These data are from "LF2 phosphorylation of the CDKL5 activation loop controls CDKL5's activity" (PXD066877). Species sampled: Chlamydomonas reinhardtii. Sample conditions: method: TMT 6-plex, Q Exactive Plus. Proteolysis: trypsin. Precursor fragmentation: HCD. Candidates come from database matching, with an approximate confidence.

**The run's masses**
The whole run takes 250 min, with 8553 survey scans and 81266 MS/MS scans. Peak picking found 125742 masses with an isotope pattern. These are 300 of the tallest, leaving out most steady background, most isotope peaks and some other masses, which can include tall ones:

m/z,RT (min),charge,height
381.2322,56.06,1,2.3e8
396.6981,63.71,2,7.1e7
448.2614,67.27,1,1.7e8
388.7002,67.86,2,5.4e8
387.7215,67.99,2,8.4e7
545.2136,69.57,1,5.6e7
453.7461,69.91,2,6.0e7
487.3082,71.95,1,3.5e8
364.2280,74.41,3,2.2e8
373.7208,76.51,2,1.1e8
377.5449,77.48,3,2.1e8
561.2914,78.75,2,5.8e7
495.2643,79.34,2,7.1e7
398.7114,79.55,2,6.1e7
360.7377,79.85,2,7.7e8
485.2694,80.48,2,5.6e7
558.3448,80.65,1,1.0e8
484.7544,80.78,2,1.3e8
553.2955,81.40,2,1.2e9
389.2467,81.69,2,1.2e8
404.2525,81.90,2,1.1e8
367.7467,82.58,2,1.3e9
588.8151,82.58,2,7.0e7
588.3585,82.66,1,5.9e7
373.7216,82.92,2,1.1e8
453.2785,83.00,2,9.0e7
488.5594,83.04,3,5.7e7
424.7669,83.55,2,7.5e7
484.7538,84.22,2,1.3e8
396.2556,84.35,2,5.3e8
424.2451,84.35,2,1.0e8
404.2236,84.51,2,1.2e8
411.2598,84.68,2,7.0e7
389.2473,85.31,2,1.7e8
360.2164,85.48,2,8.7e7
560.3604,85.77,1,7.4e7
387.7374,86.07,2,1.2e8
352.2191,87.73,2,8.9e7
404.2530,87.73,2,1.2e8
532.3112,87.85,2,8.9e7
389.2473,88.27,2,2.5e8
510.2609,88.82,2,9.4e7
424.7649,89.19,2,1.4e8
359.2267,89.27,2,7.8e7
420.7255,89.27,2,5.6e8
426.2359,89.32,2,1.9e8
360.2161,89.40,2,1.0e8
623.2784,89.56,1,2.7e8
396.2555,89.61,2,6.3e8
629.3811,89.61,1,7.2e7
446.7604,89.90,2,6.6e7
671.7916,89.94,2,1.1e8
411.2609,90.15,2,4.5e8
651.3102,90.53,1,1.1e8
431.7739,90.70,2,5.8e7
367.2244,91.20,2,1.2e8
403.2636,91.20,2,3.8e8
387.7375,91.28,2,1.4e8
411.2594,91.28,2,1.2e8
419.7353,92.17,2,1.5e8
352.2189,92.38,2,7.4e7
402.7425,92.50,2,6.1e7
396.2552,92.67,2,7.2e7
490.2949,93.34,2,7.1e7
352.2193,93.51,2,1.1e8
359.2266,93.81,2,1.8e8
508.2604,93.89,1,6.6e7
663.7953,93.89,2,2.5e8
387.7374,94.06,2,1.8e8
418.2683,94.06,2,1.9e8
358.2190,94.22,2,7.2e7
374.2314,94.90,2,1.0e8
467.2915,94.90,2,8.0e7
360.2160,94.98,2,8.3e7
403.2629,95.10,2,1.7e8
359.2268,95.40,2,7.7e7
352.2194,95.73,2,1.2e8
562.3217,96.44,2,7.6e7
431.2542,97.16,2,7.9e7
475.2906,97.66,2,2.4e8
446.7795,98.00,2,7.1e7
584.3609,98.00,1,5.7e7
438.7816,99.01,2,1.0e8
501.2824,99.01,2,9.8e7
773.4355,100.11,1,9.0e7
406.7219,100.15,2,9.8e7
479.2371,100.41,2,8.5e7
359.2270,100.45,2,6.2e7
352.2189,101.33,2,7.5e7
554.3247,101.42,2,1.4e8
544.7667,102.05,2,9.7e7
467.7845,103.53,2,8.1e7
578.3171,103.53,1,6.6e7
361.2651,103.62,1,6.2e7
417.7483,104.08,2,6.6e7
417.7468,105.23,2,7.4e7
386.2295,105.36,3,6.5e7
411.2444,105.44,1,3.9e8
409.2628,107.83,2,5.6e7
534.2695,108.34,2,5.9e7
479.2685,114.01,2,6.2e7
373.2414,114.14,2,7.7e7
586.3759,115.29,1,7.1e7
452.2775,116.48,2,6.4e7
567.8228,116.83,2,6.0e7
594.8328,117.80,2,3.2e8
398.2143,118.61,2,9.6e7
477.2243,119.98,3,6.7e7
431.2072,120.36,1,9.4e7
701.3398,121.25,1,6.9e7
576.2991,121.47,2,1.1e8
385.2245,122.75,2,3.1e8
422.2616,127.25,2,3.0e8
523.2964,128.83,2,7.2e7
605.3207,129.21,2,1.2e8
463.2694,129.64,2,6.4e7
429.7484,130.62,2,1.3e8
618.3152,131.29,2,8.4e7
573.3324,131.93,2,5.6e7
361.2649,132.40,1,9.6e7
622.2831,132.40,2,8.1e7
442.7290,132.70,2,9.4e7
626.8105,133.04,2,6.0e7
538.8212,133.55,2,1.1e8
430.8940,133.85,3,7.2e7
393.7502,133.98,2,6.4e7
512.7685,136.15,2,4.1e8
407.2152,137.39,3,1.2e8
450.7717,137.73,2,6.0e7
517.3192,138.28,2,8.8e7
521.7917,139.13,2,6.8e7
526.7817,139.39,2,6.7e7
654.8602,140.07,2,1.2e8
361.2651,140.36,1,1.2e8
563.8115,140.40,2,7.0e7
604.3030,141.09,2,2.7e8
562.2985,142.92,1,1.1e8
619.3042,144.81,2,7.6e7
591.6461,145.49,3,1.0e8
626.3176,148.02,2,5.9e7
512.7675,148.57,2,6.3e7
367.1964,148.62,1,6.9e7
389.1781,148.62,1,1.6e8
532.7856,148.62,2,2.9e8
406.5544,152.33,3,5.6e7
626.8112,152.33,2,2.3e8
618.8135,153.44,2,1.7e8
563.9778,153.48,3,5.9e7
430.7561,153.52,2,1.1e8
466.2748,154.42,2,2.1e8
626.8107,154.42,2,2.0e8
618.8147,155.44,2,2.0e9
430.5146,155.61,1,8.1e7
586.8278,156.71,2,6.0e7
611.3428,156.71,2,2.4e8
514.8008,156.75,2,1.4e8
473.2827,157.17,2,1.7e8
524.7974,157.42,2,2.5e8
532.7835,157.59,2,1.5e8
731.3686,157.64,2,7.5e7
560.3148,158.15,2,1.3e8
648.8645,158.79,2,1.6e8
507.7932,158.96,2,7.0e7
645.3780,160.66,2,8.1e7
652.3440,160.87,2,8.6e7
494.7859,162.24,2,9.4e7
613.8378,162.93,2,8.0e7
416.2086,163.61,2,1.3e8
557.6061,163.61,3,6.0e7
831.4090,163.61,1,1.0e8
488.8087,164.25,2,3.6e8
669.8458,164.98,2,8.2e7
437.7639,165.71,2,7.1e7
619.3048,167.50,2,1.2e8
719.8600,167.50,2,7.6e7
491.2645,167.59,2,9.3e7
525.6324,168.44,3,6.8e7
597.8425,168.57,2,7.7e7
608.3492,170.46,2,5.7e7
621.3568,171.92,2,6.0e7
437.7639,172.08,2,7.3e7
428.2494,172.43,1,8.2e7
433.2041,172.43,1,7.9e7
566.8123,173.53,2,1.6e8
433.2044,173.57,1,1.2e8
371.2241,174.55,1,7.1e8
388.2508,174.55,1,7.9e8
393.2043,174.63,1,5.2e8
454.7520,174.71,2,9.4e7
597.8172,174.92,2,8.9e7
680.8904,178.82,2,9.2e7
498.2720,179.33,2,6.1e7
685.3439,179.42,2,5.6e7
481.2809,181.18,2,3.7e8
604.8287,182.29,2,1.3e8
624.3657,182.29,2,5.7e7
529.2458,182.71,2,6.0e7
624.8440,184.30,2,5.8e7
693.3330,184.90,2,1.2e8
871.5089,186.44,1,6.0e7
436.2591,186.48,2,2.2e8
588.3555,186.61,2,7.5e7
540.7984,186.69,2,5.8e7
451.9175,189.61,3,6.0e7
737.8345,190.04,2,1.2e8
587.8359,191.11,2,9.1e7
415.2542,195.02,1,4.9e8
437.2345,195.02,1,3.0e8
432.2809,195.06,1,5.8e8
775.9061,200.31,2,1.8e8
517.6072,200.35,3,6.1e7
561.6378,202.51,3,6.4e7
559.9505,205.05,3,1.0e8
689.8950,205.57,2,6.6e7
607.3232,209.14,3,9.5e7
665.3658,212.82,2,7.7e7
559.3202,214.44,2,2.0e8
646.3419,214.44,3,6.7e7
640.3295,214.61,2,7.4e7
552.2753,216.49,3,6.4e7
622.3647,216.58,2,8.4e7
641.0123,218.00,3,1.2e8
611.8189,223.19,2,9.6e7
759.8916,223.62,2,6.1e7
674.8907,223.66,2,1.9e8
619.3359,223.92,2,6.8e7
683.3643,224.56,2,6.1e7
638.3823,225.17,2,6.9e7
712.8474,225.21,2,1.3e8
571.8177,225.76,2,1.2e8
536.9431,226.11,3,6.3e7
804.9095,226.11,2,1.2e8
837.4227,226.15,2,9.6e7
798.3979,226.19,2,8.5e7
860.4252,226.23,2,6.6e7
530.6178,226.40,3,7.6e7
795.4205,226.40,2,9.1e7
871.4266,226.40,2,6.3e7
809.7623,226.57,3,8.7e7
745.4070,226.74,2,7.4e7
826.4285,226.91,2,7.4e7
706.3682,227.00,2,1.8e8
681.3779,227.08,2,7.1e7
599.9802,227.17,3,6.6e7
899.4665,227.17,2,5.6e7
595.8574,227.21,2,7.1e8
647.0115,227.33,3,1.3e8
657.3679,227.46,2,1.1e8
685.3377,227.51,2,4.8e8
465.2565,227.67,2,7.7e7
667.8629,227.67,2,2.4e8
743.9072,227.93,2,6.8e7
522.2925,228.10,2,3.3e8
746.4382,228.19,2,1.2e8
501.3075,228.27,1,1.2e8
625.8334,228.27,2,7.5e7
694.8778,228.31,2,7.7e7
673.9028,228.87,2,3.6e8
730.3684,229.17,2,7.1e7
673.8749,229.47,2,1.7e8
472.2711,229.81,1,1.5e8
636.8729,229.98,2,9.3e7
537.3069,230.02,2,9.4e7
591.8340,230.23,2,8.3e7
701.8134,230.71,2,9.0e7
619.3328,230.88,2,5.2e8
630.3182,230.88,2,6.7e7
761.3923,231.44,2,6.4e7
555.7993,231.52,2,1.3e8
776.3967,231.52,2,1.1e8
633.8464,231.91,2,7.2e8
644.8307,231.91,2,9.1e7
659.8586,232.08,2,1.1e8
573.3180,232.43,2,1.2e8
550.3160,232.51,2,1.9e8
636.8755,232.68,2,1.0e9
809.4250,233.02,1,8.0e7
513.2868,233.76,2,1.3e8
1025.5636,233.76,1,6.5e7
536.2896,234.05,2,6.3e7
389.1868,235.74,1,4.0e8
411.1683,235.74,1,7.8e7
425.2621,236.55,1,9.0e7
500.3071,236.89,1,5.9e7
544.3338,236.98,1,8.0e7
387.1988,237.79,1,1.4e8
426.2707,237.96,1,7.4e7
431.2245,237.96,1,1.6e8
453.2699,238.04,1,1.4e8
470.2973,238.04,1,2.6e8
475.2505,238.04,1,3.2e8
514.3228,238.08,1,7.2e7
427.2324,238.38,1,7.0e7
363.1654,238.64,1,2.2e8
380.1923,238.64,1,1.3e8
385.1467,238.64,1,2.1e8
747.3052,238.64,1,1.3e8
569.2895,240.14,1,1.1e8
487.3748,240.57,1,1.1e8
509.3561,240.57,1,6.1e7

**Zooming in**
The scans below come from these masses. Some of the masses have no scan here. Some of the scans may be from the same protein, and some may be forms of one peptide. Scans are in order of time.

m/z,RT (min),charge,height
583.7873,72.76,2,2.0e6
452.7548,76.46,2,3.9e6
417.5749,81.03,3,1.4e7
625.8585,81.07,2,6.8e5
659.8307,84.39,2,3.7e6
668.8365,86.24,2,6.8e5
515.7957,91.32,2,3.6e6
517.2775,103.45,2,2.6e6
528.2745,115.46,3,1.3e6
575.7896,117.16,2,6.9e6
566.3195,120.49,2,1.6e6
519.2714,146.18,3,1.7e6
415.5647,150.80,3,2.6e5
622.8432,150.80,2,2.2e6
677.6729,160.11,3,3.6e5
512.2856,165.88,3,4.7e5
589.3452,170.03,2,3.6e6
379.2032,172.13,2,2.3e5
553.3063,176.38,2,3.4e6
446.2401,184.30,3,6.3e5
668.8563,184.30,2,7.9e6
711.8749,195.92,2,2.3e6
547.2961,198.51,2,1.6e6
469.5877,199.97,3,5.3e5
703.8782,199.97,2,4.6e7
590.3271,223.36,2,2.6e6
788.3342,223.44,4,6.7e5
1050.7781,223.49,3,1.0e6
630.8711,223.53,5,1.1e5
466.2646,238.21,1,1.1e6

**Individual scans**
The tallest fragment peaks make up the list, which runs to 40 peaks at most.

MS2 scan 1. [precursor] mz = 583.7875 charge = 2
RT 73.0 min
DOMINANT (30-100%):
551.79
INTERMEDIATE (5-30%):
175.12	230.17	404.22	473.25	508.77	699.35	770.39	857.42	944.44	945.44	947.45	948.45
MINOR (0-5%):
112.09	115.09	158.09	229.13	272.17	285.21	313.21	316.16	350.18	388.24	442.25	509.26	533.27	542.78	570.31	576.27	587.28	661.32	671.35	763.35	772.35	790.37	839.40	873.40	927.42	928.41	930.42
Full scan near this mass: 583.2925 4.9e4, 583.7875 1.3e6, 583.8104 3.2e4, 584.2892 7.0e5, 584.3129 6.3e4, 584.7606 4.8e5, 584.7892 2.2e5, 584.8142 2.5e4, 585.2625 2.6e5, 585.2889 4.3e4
Marked peaks: 175.12 = y1, 404.22 = y4, 533.27 = y5, 661.32 = y6, 790.37 = y7, 763.35 = b4, 158.09 = y1-17, 229.13 = y2-17, 316.16 = y3-17, 772.35 = y7-18, 442.25 = b2-64, 570.31 = b3-64, 699.35 = b4-64, 770.39 = b5-64, 857.42 = b6-64, 551.79 = precursor-64^2, 112.09 = imm(R-17), 230.17 = whole tag
Candidate peptides:
#1 [TMT6plex]-M[Oxidation]EQEASAR - very likely, 90%
Source protein: Dynein, 78 kDa intermediate chain, flagellar outer arm (ODA9, Q39578)

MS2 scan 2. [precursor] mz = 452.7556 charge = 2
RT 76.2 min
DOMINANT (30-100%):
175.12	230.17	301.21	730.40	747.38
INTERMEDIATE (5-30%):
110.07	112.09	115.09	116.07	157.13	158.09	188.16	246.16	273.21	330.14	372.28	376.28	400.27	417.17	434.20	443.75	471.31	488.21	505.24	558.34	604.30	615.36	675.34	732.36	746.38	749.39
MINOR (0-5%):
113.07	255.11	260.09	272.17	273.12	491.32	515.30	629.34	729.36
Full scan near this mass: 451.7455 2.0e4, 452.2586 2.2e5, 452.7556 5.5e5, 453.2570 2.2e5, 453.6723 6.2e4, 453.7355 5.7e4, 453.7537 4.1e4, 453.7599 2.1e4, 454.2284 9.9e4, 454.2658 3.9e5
Marked peaks: 175.12 = y1, 434.20 = y4, 505.24 = y5, 604.30 = y6, 301.21 = b1, 400.27 = b2, 471.31 = b3, 558.34 = b4, 615.36 = b5, 730.40 = b6, 158.09 = y1-17, 273.12 = y2-17, 330.14 = y3-17, 417.17 = y4-17, 488.21 = y5-17, 273.21 = a1, 372.28 = a2, 443.75 = precursor-18^2, 260.09 = internal-SGD, 112.09 = imm(R-17), 230.17 = whole tag
Candidate peptides:
#1 [TMT6plex]-AVASGDR - very likely, 95%
Source protein: Nephrocystin 3-like N-terminal domain-containing protein (CHLRE_05g236250v5, A0A2K3DSS7)

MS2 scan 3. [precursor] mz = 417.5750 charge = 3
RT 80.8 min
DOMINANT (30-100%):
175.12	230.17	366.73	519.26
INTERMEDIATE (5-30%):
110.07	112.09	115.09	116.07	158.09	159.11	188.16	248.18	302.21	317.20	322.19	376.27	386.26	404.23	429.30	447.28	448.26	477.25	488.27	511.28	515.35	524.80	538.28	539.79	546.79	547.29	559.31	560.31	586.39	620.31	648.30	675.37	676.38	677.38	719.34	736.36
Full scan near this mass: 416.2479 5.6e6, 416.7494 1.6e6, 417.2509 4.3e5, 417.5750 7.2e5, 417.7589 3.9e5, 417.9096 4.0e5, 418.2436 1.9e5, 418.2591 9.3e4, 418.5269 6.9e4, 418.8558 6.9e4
Marked peaks: 175.12 = y1, 302.21 = y3^2, 366.73 = y4^2, 317.20 = b1, 404.23 = b2, 519.26 = b3, 648.30 = b4, 719.34 = b5, 158.09 = y1-17, 515.35 = y2-17, 586.39 = y3-17, 620.31 = a4, 429.30 = internal-AK[TMT6plex], 112.09 = imm(R-17), 230.17 = whole tag
Candidate peptides:
#1 [TMT6plex]-SSDEAK[TMT6plex]R - near certain, 99%
Source protein: Dynein, 78 kDa intermediate chain, flagellar outer arm (ODA9, Q39578)

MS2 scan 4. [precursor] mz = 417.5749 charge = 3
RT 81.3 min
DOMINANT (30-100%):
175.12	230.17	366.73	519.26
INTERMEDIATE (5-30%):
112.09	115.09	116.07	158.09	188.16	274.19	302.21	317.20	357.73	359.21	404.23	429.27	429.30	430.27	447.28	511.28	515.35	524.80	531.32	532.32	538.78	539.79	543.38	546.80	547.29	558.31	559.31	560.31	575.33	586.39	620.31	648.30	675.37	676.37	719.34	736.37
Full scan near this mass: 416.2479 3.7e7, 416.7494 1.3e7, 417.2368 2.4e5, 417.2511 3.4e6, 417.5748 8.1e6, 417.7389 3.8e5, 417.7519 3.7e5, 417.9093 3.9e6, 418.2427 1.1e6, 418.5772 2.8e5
The same precursor as scan 3. Shared peaks include scan 3's b1, b2, b3, b4, b5, y1, y3^2 and y4^2.
Marked peaks: 175.12 = y1, 302.21 = y3^2, 366.73 = y4^2, 317.20 = b1, 404.23 = b2, 519.26 = b3, 648.30 = b4, 719.34 = b5, 158.09 = y1-17, 515.35 = y2-17, 586.39 = y3-17, 357.73 = y4-18^2, 620.31 = a4, 429.30 = internal-AK[TMT6plex], 112.09 = imm(R-17), 230.17 = whole tag
Candidate peptides:
#1 [TMT6plex]-SSDEAK[TMT6plex]R - near certain, 99%
Source protein: Dynein, 78 kDa intermediate chain, flagellar outer arm (ODA9, Q39578)

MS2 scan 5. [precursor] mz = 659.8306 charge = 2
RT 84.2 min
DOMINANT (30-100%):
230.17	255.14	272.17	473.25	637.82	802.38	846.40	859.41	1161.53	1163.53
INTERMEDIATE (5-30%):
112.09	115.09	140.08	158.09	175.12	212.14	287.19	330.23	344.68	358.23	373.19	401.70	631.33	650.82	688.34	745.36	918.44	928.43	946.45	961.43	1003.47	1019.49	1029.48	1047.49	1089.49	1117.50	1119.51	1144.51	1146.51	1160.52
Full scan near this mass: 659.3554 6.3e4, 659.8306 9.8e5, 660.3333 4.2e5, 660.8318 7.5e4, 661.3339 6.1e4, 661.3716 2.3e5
Marked peaks: 175.12 = y1, 272.17 = y2, 846.40 = y10, 961.43 = y11, 287.19 = b1, 358.23 = b2, 473.25 = b3, 631.33 = b5, 688.34 = b6, 745.36 = b7, 802.38 = b8, 859.41 = b9, 946.45 = b10, 1047.49 = b11, 158.09 = y1-17, 255.14 = y2-17, 928.43 = b10-18, 1029.48 = b11-18, 330.23 = a2, 918.44 = a10, 1019.49 = a11, 650.82 = precursor-18^2, 112.09 = imm(R-17), 230.17 = whole tag
Candidate peptides:
#1 [TMT6plex]-GADTGGGGGSTPR - near certain, 99%
Source protein: Nephrocystin 3-like N-terminal domain-containing protein (CHLRE_05g236250v5, A0A2K3DSS7)

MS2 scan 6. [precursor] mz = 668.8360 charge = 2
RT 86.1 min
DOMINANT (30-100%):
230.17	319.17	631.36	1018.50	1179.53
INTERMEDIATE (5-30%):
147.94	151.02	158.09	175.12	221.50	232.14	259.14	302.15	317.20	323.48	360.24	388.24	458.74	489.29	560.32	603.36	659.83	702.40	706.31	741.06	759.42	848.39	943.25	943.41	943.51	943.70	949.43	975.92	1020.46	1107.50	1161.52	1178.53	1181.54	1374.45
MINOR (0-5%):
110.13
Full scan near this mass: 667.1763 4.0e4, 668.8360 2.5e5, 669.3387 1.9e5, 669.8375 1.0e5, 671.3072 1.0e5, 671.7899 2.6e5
Marked peaks: 175.12 = y1, 232.14 = y2, 319.17 = y3, 706.31 = y8, 848.39 = y10, 949.43 = y11, 1020.46 = y12, 317.20 = b1, 388.24 = b2, 489.29 = b3, 560.32 = b4, 631.36 = b5, 702.40 = b6, 759.42 = b7, 1018.50 = b10, 158.09 = y1-17, 302.15 = y3-17, 360.24 = a2, 603.36 = a5, 659.83 = precursor-18^2, 230.17 = whole tag
Candidate peptides:
#1 [TMT6plex]-SATAAAGSGDSGR - near certain, 99%
Source protein: Actin-related protein 2/3 complex subunit 4 (CHLRE_06g260800v5, A0A2K3DMQ7)

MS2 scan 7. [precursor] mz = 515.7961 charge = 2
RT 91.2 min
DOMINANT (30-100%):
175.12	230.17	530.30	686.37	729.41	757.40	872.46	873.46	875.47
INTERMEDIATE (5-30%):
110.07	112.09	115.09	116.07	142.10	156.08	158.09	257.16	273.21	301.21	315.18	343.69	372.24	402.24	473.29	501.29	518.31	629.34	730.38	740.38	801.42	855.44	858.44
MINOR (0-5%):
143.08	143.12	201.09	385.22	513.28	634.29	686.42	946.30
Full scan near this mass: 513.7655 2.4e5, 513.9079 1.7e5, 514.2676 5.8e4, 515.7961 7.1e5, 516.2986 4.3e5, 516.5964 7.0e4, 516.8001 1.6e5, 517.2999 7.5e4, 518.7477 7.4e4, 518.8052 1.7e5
Marked peaks: 175.12 = y1, 402.24 = y4, 530.30 = y5, 730.38 = y7, 301.21 = b1, 372.24 = b2, 501.29 = b3, 629.34 = b4, 686.37 = b5, 757.40 = b6, 158.09 = y1-17, 257.16 = y2-17, 385.22 = y4-17, 513.28 = y5-17, 740.38 = b6-17, 273.21 = a1, 473.29 = a3, 729.41 = a6, 201.09 = internal-AE, 112.09 = imm(R-17), 230.17 = whole tag
Candidate peptides:
#1 [TMT6plex]-AAEQGAVR - near certain, 99%
Source protein: Nephrocystin 3-like N-terminal domain-containing protein (CHLRE_05g236250v5, A0A2K3DSS7)

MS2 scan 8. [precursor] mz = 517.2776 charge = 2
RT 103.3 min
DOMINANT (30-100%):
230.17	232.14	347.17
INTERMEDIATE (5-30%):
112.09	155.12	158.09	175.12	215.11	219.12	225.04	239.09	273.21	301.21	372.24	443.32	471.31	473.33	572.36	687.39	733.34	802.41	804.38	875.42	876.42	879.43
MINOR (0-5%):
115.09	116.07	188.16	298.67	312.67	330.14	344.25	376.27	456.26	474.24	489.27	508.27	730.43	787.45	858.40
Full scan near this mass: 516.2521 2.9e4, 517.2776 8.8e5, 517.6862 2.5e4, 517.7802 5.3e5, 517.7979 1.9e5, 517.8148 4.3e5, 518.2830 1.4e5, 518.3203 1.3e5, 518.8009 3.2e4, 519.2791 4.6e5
Marked peaks: 175.12 = y1, 232.14 = y2, 347.17 = y3, 733.34 = y7, 301.21 = b1, 372.24 = b2, 471.31 = b3, 572.36 = b4, 687.39 = b5, 802.41 = b6, 158.09 = y1-17, 215.11 = y2-17, 330.14 = y3-17, 273.21 = a1, 344.25 = a2, 443.32 = a3, 508.27 = precursor-18^2, 112.09 = imm(R-17), 230.17 = whole tag
Candidate peptides:
#1 [TMT6plex]-AAVTDDGR - near certain, 99%
Source protein: Dynein, 78 kDa intermediate chain, flagellar outer arm (ODA9, Q39578)

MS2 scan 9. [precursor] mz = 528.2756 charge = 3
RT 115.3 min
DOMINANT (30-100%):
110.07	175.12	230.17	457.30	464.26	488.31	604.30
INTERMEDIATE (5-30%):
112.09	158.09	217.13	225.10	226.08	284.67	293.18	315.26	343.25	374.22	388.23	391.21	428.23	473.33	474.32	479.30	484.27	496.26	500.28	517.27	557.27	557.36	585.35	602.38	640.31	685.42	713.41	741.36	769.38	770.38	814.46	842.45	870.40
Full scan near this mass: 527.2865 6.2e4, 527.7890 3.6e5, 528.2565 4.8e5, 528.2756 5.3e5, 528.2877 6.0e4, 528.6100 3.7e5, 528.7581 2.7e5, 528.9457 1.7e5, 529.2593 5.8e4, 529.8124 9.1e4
Marked peaks: 175.12 = y1, 388.23 = y3, 517.27 = y4, 604.30 = y5, 741.36 = y6, 870.40 = y7, 343.25 = b1, 457.30 = b2, 585.35 = b3, 713.41 = b4, 842.45 = b5, 158.09 = y1-17, 315.26 = a1, 557.36 = a3, 685.42 = a4, 814.46 = a5, 225.10 = internal-HS, 110.07 = imm(H), 112.09 = imm(R-17), 230.17 = whole tag
Candidate peptides:
#1 [TMT6plex]-LNQQEHSENVR - near certain, 99%
Source protein: Nephrocystin 3-like N-terminal domain-containing protein (CHLRE_05g236250v5, A0A2K3DSS7)

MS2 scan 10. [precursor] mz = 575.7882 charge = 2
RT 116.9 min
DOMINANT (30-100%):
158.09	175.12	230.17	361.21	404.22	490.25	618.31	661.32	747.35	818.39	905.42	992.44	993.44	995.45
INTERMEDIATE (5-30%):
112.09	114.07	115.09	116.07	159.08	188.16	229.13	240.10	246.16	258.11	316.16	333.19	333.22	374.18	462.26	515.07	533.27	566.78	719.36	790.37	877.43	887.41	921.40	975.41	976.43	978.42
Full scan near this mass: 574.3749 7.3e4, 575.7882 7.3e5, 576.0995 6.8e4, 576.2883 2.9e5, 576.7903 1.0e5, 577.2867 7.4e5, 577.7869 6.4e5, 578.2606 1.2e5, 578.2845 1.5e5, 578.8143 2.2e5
Compared with scan 1, the neutral mass is about 16.00 Da lighter. Recurring here: that scan's y1, y4, y5, y6 and y7. Shifted by that mass: that scan's b4 to 747.35.
Marked peaks: 175.12 = y1, 246.16 = y2, 333.19 = y3, 404.22 = y4, 533.27 = y5, 661.32 = y6, 790.37 = y7, 361.21 = b1, 490.25 = b2, 618.31 = b3, 747.35 = b4, 818.39 = b5, 905.42 = b6, 158.09 = y1-17, 229.13 = y2-17, 316.16 = y3-17, 887.41 = b6-18, 333.22 = a1, 462.26 = a2, 719.36 = a4, 877.43 = a6, 566.78 = precursor-18^2, 159.08 = internal-AS, 240.10 = internal-EQ-18, 258.11 = internal-EQ, 112.09 = imm(R-17), 230.17 = whole tag
Candidate peptides:
#1 [TMT6plex]-MEQEASAR - near certain, 99%
Source protein: Dynein, 78 kDa intermediate chain, flagellar outer arm (ODA9, Q39578)

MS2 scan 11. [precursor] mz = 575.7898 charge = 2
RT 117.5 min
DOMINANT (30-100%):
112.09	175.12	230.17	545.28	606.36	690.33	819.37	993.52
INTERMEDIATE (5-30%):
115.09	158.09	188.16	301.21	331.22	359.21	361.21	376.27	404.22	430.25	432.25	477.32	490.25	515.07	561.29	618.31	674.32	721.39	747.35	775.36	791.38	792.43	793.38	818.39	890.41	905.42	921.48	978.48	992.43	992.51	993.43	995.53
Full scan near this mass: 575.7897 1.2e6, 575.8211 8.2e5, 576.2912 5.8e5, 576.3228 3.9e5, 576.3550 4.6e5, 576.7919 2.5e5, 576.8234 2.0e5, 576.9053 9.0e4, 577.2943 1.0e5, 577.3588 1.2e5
Same precursor as scan 10. The peaks in common include that scan's b1, b2, b3, b4, b5, b6, y1 and y4.
Marked peaks: 175.12 = y1, 404.22 = y4, 361.21 = b1, 490.25 = b2, 618.31 = b3, 747.35 = b4, 818.39 = b5, 905.42 = b6, 158.09 = y1-17, 112.09 = imm(R-17), 230.17 = whole tag
Candidate peptides:
#1 [TMT6plex]-MEQEASAR - near certain, 99%
Source protein: Dynein, 78 kDa intermediate chain, flagellar outer arm (ODA9, Q39578)

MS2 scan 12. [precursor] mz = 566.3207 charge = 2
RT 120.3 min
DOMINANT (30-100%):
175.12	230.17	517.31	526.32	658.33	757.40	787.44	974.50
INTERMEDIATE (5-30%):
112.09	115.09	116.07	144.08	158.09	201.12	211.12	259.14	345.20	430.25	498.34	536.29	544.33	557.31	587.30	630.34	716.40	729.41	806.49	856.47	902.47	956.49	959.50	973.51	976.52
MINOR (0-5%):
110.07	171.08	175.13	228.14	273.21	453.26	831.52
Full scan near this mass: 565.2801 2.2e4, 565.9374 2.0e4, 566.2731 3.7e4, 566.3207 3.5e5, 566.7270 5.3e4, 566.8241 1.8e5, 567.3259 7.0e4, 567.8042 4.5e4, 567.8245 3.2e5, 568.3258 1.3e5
Marked peaks: 175.12 = y1, 716.40 = y8, 787.44 = y9, 345.20 = b1, 587.30 = b5, 658.33 = b6, 757.40 = b7, 856.47 = b8, 158.09 = y1-17, 259.14 = y2-17, 630.34 = a6, 729.41 = a7, 557.31 = precursor-18^2, 201.12 = internal-VT, 112.09 = imm(R-17), 230.17 = whole tag
Candidate peptides:
#1 [TMT6plex]-DAGGGAVVTR - very likely, 95%
Source protein: Nephrocystin 3-like N-terminal domain-containing protein (CHLRE_05g236250v5, A0A2K3DSS7)

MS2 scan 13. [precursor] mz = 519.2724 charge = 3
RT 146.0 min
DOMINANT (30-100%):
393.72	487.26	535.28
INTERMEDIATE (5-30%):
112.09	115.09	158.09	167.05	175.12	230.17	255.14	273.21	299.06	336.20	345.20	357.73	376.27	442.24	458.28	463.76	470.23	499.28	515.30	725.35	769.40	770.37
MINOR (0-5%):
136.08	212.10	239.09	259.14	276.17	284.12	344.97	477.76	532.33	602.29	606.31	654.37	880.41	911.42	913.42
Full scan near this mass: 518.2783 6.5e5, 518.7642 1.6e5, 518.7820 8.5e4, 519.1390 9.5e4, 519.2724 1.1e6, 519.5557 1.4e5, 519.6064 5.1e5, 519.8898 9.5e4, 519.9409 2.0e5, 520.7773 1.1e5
Marked peaks: 175.12 = y1, 276.17 = y2, 487.26 = y4, 602.29 = y5, 770.37 = y7, 606.31 = y11^2, 345.20 = b1, 458.28 = b2, 515.30 = b3, 336.20 = b4^2, 393.72 = b5^2, 442.24 = b6^2, 477.76 = b7^2, 535.28 = b8^2, 158.09 = y1-17, 259.14 = y2-17, 470.23 = y4-17, 654.37 = b4-17, 769.40 = b5-17, 212.10 = internal-PN, 284.12 = internal-DPA, 112.09 = imm(R-17), 230.17 = whole tag
Candidate peptides:
#1 [TMT6plex]-DLGRDPADPNTR - near certain, 99%
Source protein: TauD/TfdA-like domain-containing protein (CHLRE_13g569500v5, A0A2K3CZK2)

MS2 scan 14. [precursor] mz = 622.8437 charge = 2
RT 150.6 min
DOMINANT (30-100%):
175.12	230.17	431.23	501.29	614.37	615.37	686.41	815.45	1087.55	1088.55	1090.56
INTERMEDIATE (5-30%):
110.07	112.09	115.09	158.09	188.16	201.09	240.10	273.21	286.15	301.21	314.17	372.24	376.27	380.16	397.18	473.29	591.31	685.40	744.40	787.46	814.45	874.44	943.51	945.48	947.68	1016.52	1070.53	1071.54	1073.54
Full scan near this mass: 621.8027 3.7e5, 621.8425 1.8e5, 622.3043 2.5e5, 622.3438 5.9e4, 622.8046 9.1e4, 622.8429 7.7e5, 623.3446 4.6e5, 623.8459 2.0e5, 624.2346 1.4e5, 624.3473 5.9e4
Marked peaks: 175.12 = y1, 431.23 = y3, 744.40 = y6, 301.21 = b1, 372.24 = b2, 501.29 = b3, 614.37 = b4, 685.40 = b5, 814.45 = b6, 158.09 = y1-17, 286.15 = y2-17, 273.21 = a1, 473.29 = a3, 314.17 = internal-AEL, 112.09 = imm(R-17), 230.17 = whole tag
Candidate peptides:
#1 [TMT6plex]-AAELAEQQR - near certain, 99%
Source protein: Nephrocystin 3-like N-terminal domain-containing protein (CHLRE_05g236250v5, A0A2K3DSS7)

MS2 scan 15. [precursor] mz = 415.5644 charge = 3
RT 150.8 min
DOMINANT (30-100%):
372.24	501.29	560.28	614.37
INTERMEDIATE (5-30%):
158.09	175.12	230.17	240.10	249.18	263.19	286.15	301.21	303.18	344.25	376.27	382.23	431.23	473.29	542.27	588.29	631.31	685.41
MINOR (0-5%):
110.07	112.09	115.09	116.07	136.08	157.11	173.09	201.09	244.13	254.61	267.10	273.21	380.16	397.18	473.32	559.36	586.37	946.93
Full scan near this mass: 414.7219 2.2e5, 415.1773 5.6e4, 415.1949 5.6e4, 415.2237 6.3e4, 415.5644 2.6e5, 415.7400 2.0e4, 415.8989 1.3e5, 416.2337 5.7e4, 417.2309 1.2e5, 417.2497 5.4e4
The same neutral mass as scan 14, at another charge and at about the same time. The peaks in common include scan 14's b1, b2, b3, b4, b5, y1 and y3.
Marked peaks: 175.12 = y1, 303.18 = y2, 431.23 = y3, 560.28 = y4, 631.31 = y5, 301.21 = b1, 372.24 = b2, 501.29 = b3, 614.37 = b4, 685.41 = b5, 157.11 = y1-18, 158.09 = y1-17, 286.15 = y2-17, 542.27 = y4-18, 273.21 = a1, 344.25 = a2, 473.29 = a3, 586.37 = a4, 173.09 = internal-AE-28, 201.09 = internal-AE, 112.09 = imm(R-17), 230.17 = whole tag
Candidate peptides:
#1 [TMT6plex]-AAELAEQQR - near certain, 99%
Source protein: Nephrocystin 3-like N-terminal domain-containing protein (CHLRE_05g236250v5, A0A2K3DSS7)

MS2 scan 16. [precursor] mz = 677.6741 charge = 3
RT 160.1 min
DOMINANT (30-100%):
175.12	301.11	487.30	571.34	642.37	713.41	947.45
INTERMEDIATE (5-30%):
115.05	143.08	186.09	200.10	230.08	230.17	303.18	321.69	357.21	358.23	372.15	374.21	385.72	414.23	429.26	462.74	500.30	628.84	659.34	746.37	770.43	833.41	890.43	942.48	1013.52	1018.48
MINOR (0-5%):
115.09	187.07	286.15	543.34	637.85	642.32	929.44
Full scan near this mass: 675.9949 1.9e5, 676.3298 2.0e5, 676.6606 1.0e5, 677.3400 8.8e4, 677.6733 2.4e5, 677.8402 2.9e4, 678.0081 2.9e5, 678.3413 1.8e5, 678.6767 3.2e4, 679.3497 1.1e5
Marked peaks: 175.12 = y1, 303.18 = y2, 374.21 = y3, 487.30 = y4, 659.34 = y6, 746.37 = y7, 833.41 = y8, 890.43 = y9, 947.45 = y10, 1018.48 = y11, 358.23 = b1, 429.26 = b2, 500.30 = b3, 571.34 = b4, 642.37 = b5, 713.41 = b6, 770.43 = b7, 942.48 = b9, 1013.52 = b10, 286.15 = y2-17, 642.32 = y6-17, 929.44 = y10-18, 543.34 = a4, 115.05 = internal-GG, 115.09 = internal-AA-28, 143.08 = internal-AA, 186.09 = internal-AGG, 187.07 = internal-DA, 200.10 = internal-AQ, 230.08 = internal-GGD, 301.11 = internal-AGGD, 230.17 = whole tag
Candidate peptides:
#1 [TMT6plex]-QAAAAAGGDAAGGSSGDLAQR - near certain, 99%
Source protein: Nephrocystin 3-like N-terminal domain-containing protein (CHLRE_05g236250v5, A0A2K3DSS7)

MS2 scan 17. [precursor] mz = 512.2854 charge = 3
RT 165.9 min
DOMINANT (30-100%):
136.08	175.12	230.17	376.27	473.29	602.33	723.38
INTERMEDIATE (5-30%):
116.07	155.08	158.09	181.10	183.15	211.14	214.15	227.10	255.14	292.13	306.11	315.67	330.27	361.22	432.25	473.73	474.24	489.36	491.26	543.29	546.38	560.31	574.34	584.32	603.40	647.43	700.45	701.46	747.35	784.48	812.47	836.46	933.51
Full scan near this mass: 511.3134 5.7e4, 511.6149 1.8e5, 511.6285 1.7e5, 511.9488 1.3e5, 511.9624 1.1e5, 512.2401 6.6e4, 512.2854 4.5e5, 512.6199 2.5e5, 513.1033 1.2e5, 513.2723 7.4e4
Marked peaks: 175.12 = y1, 361.22 = y3, 432.25 = y4, 560.31 = y5, 723.38 = y6, 836.46 = y7, 933.51 = y8, 473.29 = b2, 602.33 = b3, 812.47 = b5, 158.09 = y1-17, 543.29 = y5-17, 584.32 = b3-18, 330.27 = a1, 574.34 = a3, 784.48 = a5, 183.15 = internal-PI-28, 211.14 = internal-PI, 227.10 = internal-EP, 292.13 = internal-YQ, 136.08 = imm(Y), 230.17 = whole tag
Candidate peptides:
#1 K[TMT6plex]DEPIYQASVR - very likely, 95%
Source protein: Dynein, 78 kDa intermediate chain, flagellar outer arm (ODA9, Q39578)

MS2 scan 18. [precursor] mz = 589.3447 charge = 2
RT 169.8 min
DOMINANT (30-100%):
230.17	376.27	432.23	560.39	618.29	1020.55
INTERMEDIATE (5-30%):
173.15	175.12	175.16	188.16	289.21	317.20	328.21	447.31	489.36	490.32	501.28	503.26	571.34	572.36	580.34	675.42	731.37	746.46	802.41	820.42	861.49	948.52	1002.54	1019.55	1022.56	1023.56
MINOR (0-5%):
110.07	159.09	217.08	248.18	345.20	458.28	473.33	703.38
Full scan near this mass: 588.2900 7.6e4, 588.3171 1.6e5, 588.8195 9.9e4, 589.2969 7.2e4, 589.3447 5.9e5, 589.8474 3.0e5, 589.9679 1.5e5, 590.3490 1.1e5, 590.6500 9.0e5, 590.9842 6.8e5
Marked peaks: 376.27 = y1, 447.31 = y2, 560.39 = y3, 675.42 = y4, 746.46 = y5, 861.49 = y6, 317.20 = b1, 432.23 = b2, 503.26 = b3, 618.29 = b4, 731.37 = b5, 802.41 = b6, 289.21 = a1, 703.38 = a5, 580.34 = precursor-18^2, 230.17 = whole tag
Candidate peptides:
#1 [TMT6plex]-SDADLAK[TMT6plex] - very likely, 90%
Source protein: Dynein, 78 kDa intermediate chain, flagellar outer arm (ODA9, Q39578)

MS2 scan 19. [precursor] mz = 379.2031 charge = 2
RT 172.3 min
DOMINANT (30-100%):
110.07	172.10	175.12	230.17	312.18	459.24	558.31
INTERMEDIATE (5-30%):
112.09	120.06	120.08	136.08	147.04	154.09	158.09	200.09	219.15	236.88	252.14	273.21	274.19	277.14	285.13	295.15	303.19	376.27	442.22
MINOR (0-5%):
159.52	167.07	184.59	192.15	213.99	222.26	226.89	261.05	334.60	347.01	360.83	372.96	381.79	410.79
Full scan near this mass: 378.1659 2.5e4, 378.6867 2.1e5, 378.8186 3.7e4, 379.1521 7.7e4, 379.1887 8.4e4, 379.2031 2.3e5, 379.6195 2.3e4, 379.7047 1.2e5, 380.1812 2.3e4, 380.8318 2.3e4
Marked peaks: no ion series assigned
Candidate peptides: no confident match

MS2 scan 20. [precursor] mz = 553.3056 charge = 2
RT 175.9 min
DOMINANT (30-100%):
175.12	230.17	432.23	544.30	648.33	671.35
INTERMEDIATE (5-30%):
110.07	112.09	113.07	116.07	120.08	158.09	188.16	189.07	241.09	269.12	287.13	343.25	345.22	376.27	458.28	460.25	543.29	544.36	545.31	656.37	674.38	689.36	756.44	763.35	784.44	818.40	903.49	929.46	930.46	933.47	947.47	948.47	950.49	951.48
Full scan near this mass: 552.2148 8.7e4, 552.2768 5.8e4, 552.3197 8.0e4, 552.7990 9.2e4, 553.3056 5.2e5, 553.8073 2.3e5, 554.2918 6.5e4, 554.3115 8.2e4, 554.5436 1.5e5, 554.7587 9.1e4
Marked peaks: 175.12 = y1, 345.22 = y3, 648.33 = y6, 458.28 = b2, 545.31 = b3, 818.40 = b6, 158.09 = y1-17, 543.29 = y5-18, 544.30 = precursor-18^2, 112.09 = imm(R-17), 230.17 = whole tag
Candidate peptides:
#1 [TMT6plex]-EVSESGLR - likely, 70%
#2 something else - long shot, 30%
Source protein: Protein kinase domain-containing protein (CHLRE_16g672602v5, A0A2K3CVM2), if the peptide is right

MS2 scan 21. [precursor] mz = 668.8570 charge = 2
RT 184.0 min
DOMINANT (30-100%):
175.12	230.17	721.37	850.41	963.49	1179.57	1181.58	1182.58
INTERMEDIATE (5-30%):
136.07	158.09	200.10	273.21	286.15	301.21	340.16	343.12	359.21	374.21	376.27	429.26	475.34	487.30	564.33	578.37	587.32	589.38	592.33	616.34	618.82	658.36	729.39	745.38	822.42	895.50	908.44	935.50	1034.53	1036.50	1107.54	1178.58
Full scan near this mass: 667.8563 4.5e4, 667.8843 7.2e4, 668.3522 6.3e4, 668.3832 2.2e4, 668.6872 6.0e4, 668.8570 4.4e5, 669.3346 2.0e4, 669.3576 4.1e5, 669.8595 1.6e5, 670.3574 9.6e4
Marked peaks: 175.12 = y1, 374.21 = y3, 487.30 = y4, 616.34 = y5, 745.38 = y6, 908.44 = y7, 1036.50 = y8, 301.21 = b1, 429.26 = b2, 592.33 = b3, 721.37 = b4, 850.41 = b5, 963.49 = b6, 1034.53 = b7, 158.09 = y1-17, 286.15 = y2-17, 273.21 = a1, 564.33 = a3, 822.42 = a5, 935.50 = a6, 200.10 = internal-AQ, 136.07 = imm(Y), 230.17 = whole tag
Candidate peptides:
#1 [TMT6plex]-AQYEEIAQR - near certain, 99%
Source protein: Keratin, type II cytoskeletal 6A (KRT6A, P02538, Homo sapiens) (or a close relative), a common contaminant
Probable second peptide in the scan: [TMT6plex]-EVEAAQQEANDNVK[TMT6plex]/3 at m/z 668.35, with 376.27 = y1, 475.34 = y2, 587.32 = b3, 589.38 = y3, 658.36 = b4, 729.39 = b5

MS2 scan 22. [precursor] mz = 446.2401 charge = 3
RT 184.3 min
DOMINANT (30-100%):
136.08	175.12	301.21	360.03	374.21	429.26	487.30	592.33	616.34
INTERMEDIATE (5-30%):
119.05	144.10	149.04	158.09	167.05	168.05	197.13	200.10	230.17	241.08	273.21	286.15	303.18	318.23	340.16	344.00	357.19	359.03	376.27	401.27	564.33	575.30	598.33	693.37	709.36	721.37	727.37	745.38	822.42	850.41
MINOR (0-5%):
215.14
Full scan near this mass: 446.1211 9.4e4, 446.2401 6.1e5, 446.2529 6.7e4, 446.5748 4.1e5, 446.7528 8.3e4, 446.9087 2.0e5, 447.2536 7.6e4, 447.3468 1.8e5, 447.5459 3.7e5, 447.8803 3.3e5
The same neutral mass as scan 21, at another charge and at about the same time. Recurring here: scan 21's b3, b4, b5, y1, y3, y4, y5 and y6.
Marked peaks: 175.12 = y1, 303.18 = y2, 374.21 = y3, 487.30 = y4, 616.34 = y5, 745.38 = y6, 301.21 = b1, 429.26 = b2, 592.33 = b3, 721.37 = b4, 850.41 = b5, 158.09 = y1-17, 286.15 = y2-17, 357.19 = y3-17, 598.33 = y5-18, 727.37 = y6-18, 575.30 = b3-17, 273.21 = a1, 401.27 = a2, 564.33 = a3, 693.37 = a4, 822.42 = a5, 200.10 = internal-AQ, 136.08 = imm(Y), 230.17 = whole tag
Candidate peptides:
#1 [TMT6plex]-AQYEEIAQR - near certain, 99%
Source protein: Keratin, type II cytoskeletal 6A (KRT6A, P02538, Homo sapiens) (or a close relative), a common contaminant

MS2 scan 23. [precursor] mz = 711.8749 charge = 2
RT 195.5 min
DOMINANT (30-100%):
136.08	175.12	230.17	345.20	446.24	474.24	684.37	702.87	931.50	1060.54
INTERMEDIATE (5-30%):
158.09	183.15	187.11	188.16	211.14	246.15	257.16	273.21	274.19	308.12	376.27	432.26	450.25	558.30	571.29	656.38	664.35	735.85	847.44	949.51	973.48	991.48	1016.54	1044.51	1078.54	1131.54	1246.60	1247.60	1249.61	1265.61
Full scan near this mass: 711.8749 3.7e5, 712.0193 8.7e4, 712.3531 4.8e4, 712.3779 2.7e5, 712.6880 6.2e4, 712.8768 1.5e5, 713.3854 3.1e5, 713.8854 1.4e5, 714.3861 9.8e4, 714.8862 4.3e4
Marked peaks: no ion series assigned
Candidate peptides: no peptide assigned

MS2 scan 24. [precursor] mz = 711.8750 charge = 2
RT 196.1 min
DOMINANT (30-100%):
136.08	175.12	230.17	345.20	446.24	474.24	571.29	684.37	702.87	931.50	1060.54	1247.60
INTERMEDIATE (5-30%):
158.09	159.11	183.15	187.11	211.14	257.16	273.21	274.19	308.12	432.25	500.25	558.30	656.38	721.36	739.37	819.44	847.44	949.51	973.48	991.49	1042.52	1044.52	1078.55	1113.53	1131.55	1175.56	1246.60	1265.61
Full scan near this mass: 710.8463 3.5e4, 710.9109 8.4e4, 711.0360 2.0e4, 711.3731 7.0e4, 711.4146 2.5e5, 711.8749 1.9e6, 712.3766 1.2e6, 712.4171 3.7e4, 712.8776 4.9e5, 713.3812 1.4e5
Marked peaks: no ion series assigned
Candidate peptides: unassigned

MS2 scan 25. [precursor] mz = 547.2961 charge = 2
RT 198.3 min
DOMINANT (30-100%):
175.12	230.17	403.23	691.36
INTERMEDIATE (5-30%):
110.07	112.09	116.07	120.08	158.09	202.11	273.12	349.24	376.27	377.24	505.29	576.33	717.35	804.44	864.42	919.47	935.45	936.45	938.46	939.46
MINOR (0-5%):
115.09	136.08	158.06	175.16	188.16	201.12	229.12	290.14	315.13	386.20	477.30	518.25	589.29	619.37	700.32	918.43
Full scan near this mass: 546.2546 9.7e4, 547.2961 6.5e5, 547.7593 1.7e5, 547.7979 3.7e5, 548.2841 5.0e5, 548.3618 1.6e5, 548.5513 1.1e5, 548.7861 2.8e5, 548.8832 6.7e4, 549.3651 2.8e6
Marked peaks: 175.12 = y1, 290.14 = y2, 403.23 = y3, 518.25 = y4, 589.29 = y5, 717.35 = y6, 377.24 = b1, 505.29 = b2, 576.33 = b3, 691.36 = b4, 804.44 = b5, 919.47 = b6, 158.09 = y1-17, 273.12 = y2-17, 386.20 = y3-17, 700.32 = y6-17, 349.24 = a1, 477.30 = a2, 201.12 = internal-DI-28, 229.12 = internal-DI, 315.13 = internal-QAD, 112.09 = imm(R-17), 120.08 = imm(F), 230.17 = whole tag
Candidate peptides:
#1 [TMT6plex]-FQADIDR - near certain, 99%
Source protein: Dynein, 78 kDa intermediate chain, flagellar outer arm (ODA9, Q39578)

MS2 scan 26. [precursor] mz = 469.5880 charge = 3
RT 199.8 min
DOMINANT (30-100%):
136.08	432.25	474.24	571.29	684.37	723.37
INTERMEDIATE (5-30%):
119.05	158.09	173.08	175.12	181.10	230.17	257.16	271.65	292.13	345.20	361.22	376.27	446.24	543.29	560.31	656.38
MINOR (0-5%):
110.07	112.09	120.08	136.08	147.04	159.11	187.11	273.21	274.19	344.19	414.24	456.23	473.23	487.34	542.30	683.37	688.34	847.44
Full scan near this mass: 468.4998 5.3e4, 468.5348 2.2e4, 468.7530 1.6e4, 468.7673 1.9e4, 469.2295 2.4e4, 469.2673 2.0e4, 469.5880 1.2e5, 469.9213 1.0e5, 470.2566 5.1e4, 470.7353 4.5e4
Compared with scan 17, this peptide measures about 128.09 Da lighter. The peaks in common include scan 17's y1, y3, y4, y5 and y6. Shifted by that mass: that scan's b2 to 345.20 (b1 here), b3 to 474.24 (b2 here), b5 to 684.37 (b4 here).
Marked peaks: 175.12 = y1, 274.19 = y2, 361.22 = y3, 432.25 = y4, 560.31 = y5, 723.37 = y6, 345.20 = b1, 474.24 = b2, 571.29 = b3, 684.37 = b4, 847.44 = b5, 158.09 = y1-17, 257.16 = y2-17, 344.19 = y3-17, 414.24 = y4-18, 542.30 = y5-18, 543.29 = y5-17, 271.65 = y5-18^2, 456.23 = b2-18, 446.24 = a2, 656.38 = a4, 159.11 = internal-SV-28, 187.11 = internal-SV, 292.13 = internal-YQ, 112.09 = imm(R-17), 136.08 = imm(Y), 230.17 = whole tag
Candidate peptides:
#1 [TMT6plex]-DEPIYQASVR - near certain, 99%
Source protein: Dynein, 78 kDa intermediate chain, flagellar outer arm (ODA9, Q39578)

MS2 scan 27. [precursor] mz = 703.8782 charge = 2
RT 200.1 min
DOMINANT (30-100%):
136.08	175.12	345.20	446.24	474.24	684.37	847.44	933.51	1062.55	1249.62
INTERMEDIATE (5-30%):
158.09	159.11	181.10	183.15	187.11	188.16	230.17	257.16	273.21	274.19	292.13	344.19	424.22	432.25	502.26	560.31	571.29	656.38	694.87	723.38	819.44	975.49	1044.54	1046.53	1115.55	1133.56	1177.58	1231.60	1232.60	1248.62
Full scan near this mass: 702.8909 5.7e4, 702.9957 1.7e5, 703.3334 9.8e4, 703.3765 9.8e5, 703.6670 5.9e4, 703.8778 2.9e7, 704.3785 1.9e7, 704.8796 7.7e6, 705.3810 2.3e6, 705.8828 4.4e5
Same neutral mass as scan 26, at another charge and at about the same time. The peaks in common include that scan's b3, b4, b5, y1, y2, y4, y5 and y6.
Marked peaks: 175.12 = y1, 274.19 = y2, 432.25 = y4, 560.31 = y5, 723.38 = y6, 933.51 = y8, 1062.55 = y9, 345.20 = b1, 474.24 = b2, 571.29 = b3, 684.37 = b4, 847.44 = b5, 975.49 = b6, 1046.53 = b7, 1133.56 = b8, 158.09 = y1-17, 257.16 = y2-17, 344.19 = y3-17, 1044.54 = y9-18, 1115.55 = b8-18, 446.24 = a2, 656.38 = a4, 819.44 = a5, 694.87 = precursor-18^2, 159.11 = internal-SV-28, 187.11 = internal-SV, 292.13 = internal-YQ, 502.26 = internal-PIYQ, 136.08 = imm(Y), 230.17 = whole tag
Candidate peptides:
#1 [TMT6plex]-DEPIYQASVR - near certain, 99%
Source protein: Dynein, 78 kDa intermediate chain, flagellar outer arm (ODA9, Q39578)

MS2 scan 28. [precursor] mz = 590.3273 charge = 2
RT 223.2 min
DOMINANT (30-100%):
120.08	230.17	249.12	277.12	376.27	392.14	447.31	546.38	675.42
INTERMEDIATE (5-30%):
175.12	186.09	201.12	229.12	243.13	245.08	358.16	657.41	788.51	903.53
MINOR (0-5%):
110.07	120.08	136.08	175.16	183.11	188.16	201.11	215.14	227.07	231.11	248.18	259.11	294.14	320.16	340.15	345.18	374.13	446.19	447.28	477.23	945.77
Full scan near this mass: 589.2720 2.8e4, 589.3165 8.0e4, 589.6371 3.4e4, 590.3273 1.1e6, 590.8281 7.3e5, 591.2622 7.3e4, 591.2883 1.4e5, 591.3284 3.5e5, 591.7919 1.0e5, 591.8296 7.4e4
Marked peaks: 376.27 = y1, 447.31 = y2, 546.38 = y3, 675.42 = y4, 788.51 = y5, 903.53 = y6, 277.12 = b2, 392.14 = b3, 657.41 = y4-18, 259.11 = b2-18, 374.13 = b3-18, 249.12 = a2, 201.12 = internal-DL-28, 215.14 = internal-LE-28, 227.07 = internal-ED-18, 229.12 = internal-DL, 243.13 = internal-LE, 245.08 = internal-ED, 340.15 = internal-EDL-18, 358.16 = internal-EDL, 120.08 = imm(F), 230.17 = whole tag
Candidate peptides:
#1 FEDLEVAK[TMT6plex] - near certain, 99%
Source protein: Dynein, 78 kDa intermediate chain, flagellar outer arm (ODA9, Q39578)

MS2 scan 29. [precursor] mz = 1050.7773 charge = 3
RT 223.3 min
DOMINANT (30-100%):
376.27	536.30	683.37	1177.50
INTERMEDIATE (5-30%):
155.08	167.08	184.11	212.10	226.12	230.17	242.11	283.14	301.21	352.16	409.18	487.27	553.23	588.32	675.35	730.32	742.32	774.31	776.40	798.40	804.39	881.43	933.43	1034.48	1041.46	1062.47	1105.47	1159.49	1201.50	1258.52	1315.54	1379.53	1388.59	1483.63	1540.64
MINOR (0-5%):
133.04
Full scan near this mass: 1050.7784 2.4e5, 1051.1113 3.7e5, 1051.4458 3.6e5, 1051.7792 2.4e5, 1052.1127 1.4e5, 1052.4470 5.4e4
Marked peaks: 376.27 = y1, 536.30 = y2, 683.37 = y3, 798.40 = y4, 1105.47 = y6, 553.23 = y6^2, 1379.53 = y9, 774.31 = y11^2, 301.21 = b1, 487.27 = b3, 588.32 = b4, 675.35 = b5, 804.39 = b6, 933.43 = b7, 1062.47 = b8, 1177.50 = b9, 1388.59 = b11, 881.43 = y5-64, 1041.46 = y6-64, 1201.50 = y7-64, 1258.52 = y8-64, 1315.54 = y9-64, 1483.63 = y11-64, 742.32 = y11-64^2, 1540.64 = y12-64, 1159.49 = b9-18, 776.40 = a6, 1034.48 = a8, 155.08 = internal-GP, 184.11 = internal-PN-28, 212.10 = internal-PN, 226.12 = internal-GPA, 242.11 = internal-SGP, 283.14 = internal-PNA, 133.04 = imm(C(cam)), 230.17 = whole tag
Candidate peptides:
#1 [TMT6plex]-AGETSEEEDPNASGPAGGC[Carbamidomethyl]C[Carbamidomethyl]M[Oxidation]DFC[Carbamidomethyl]K[TMT6plex] - near certain, 99%
Source protein: a variant or close relative of Dynein, 78 kDa intermediate chain, flagellar outer arm (ODA9, Q39578)

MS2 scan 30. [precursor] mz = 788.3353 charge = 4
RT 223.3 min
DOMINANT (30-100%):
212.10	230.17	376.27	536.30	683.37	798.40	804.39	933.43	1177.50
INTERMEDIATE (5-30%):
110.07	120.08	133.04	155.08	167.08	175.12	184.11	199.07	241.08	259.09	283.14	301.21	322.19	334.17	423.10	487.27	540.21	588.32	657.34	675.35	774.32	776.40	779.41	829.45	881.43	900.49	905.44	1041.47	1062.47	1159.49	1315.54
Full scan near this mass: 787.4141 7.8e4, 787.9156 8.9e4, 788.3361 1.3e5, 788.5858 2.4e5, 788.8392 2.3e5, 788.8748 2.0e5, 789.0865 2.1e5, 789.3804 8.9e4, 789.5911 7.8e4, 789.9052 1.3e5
The same neutral mass as scan 29, at another charge and at about the same time. The peaks in common include that scan's b7, b8, b9, y1, y2, y3, y4 and y11^2.
Marked peaks: 376.27 = y1, 536.30 = y2, 683.37 = y3, 798.40 = y4, 774.32 = y11^2, 301.21 = b1, 487.27 = b3, 588.32 = b4, 675.35 = b5, 804.39 = b6, 933.43 = b7, 1062.47 = b8, 1177.50 = b9, 881.43 = y5-64, 1041.47 = y6-64, 1315.54 = y9-64, 657.34 = b5-18, 1159.49 = b9-18, 776.40 = a6, 905.44 = a7, 155.08 = internal-GP, 184.11 = internal-PN-28, 212.10 = internal-PN, 241.08 = internal-EE-18, 259.09 = internal-EE, 283.14 = internal-PNA, 423.10 = internal-C[Carbamidomethyl]M[Oxidation]D, 120.08 = imm(F), 133.04 = imm(C(cam)), 230.17 = whole tag
Candidate peptides:
#1 [TMT6plex]-AGETSEEEDPNASGPAGGC[Carbamidomethyl]C[Carbamidomethyl]M[Oxidation]DFC[Carbamidomethyl]K[TMT6plex] - near certain, 99%
Source protein: a variant or close relative of Dynein, 78 kDa intermediate chain, flagellar outer arm (ODA9, Q39578)

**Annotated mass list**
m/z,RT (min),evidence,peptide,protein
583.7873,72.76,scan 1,[TMT6plex]-M[Oxidation]EQEASAR,ODA9
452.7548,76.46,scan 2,[TMT6plex]-AVASGDR,Nephrocystin 3-like N-terminal domain-containing protein (A0A2K3DSS7)
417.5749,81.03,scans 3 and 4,[TMT6plex]-SSDEAK[TMT6plex]R,ODA9
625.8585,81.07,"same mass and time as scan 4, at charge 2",[TMT6plex]-SSDEAK[TMT6plex]R,ODA9
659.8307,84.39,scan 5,[TMT6plex]-GADTGGGGGSTPR,Nephrocystin 3-like N-terminal domain-containing protein (A0A2K3DSS7)
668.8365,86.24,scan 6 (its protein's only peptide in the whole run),[TMT6plex]-SATAAAGSGDSGR,Actin-related protein 2/3 complex subunit 4 (A0A2K3DMQ7) (rests on one peptide)
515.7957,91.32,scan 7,[TMT6plex]-AAEQGAVR,Nephrocystin 3-like N-terminal domain-containing protein (A0A2K3DSS7)
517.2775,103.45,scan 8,[TMT6plex]-AAVTDDGR,ODA9
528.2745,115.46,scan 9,[TMT6plex]-LNQQEHSENVR,Nephrocystin 3-like N-terminal domain-containing protein (A0A2K3DSS7)
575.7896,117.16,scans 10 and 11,[TMT6plex]-MEQEASAR,ODA9
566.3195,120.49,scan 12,[TMT6plex]-DAGGGAVVTR,Nephrocystin 3-like N-terminal domain-containing protein (A0A2K3DSS7)
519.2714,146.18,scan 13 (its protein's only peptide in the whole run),[TMT6plex]-DLGRDPADPNTR,TauD/TfdA-like domain-containing protein (A0A2K3CZK2) (rests on one peptide)
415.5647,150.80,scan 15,[TMT6plex]-AAELAEQQR,Nephrocystin 3-like N-terminal domain-containing protein (A0A2K3DSS7)
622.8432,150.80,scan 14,[TMT6plex]-AAELAEQQR,Nephrocystin 3-like N-terminal domain-containing protein (A0A2K3DSS7)
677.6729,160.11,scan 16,[TMT6plex]-QAAAAAGGDAAGGSSGDLAQR,Nephrocystin 3-like N-terminal domain-containing protein (A0A2K3DSS7)
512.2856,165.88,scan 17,K[TMT6plex]DEPIYQASVR,ODA9
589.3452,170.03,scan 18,[TMT6plex]-SDADLAK[TMT6plex],ODA9
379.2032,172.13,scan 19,unlabelled,-
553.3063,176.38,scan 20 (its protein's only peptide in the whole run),[TMT6plex]-EVSESGLR (uncertain),"Protein kinase domain-containing protein (A0A2K3CVM2), if the peptide is right (rests on one peptide)"
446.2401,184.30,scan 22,[TMT6plex]-AQYEEIAQR,"KRT6A of Homo sapiens (or a close relative), a contaminant"
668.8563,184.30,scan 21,[TMT6plex]-AQYEEIAQR,"KRT6A of Homo sapiens (or a close relative), a contaminant"
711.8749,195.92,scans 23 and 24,unlabelled,-
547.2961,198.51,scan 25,[TMT6plex]-FQADIDR,ODA9
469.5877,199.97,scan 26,[TMT6plex]-DEPIYQASVR,ODA9
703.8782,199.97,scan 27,[TMT6plex]-DEPIYQASVR,ODA9
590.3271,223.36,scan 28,FEDLEVAK[TMT6plex],ODA9
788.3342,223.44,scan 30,[TMT6plex]-AGETSEEEDPNASGPAGGC[Carbamidomethyl]C[Carbamidomethyl]M[Oxidation]DFC[Carbamidomethyl]K[TMT6plex],a variant or close relative of ODA9
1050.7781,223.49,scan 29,[TMT6plex]-AGETSEEEDPNASGPAGGC[Carbamidomethyl]C[Carbamidomethyl]M[Oxidation]DFC[Carbamidomethyl]K[TMT6plex],a variant or close relative of ODA9
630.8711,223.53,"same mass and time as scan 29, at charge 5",[TMT6plex]-AGETSEEEDPNASGPAGGC[Carbamidomethyl]C[Carbamidomethyl]M[Oxidation]DFC[Carbamidomethyl]K[TMT6plex],a variant or close relative of ODA9
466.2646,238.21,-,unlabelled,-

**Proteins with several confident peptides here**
- Scans 1, 3, 4, 8, 10, 11, 17, 18, 25, 26, 27, 28, 29 and 30: 9 peptides of Dynein, 78 kDa intermediate chain, flagellar outer arm (ODA9, Q39578) or of its close relatives.
- Scans 2, 5, 7, 9, 12, 14, 15 and 16: 7 peptides of Nephrocystin 3-like N-terminal domain-containing protein (CHLRE_05g236250v5, A0A2K3DSS7). These scans cover residues 535-555, 1299-1307, 1311-1318, 1479-1491, 1824-1841 and 1872-1881 of its 2152 residues.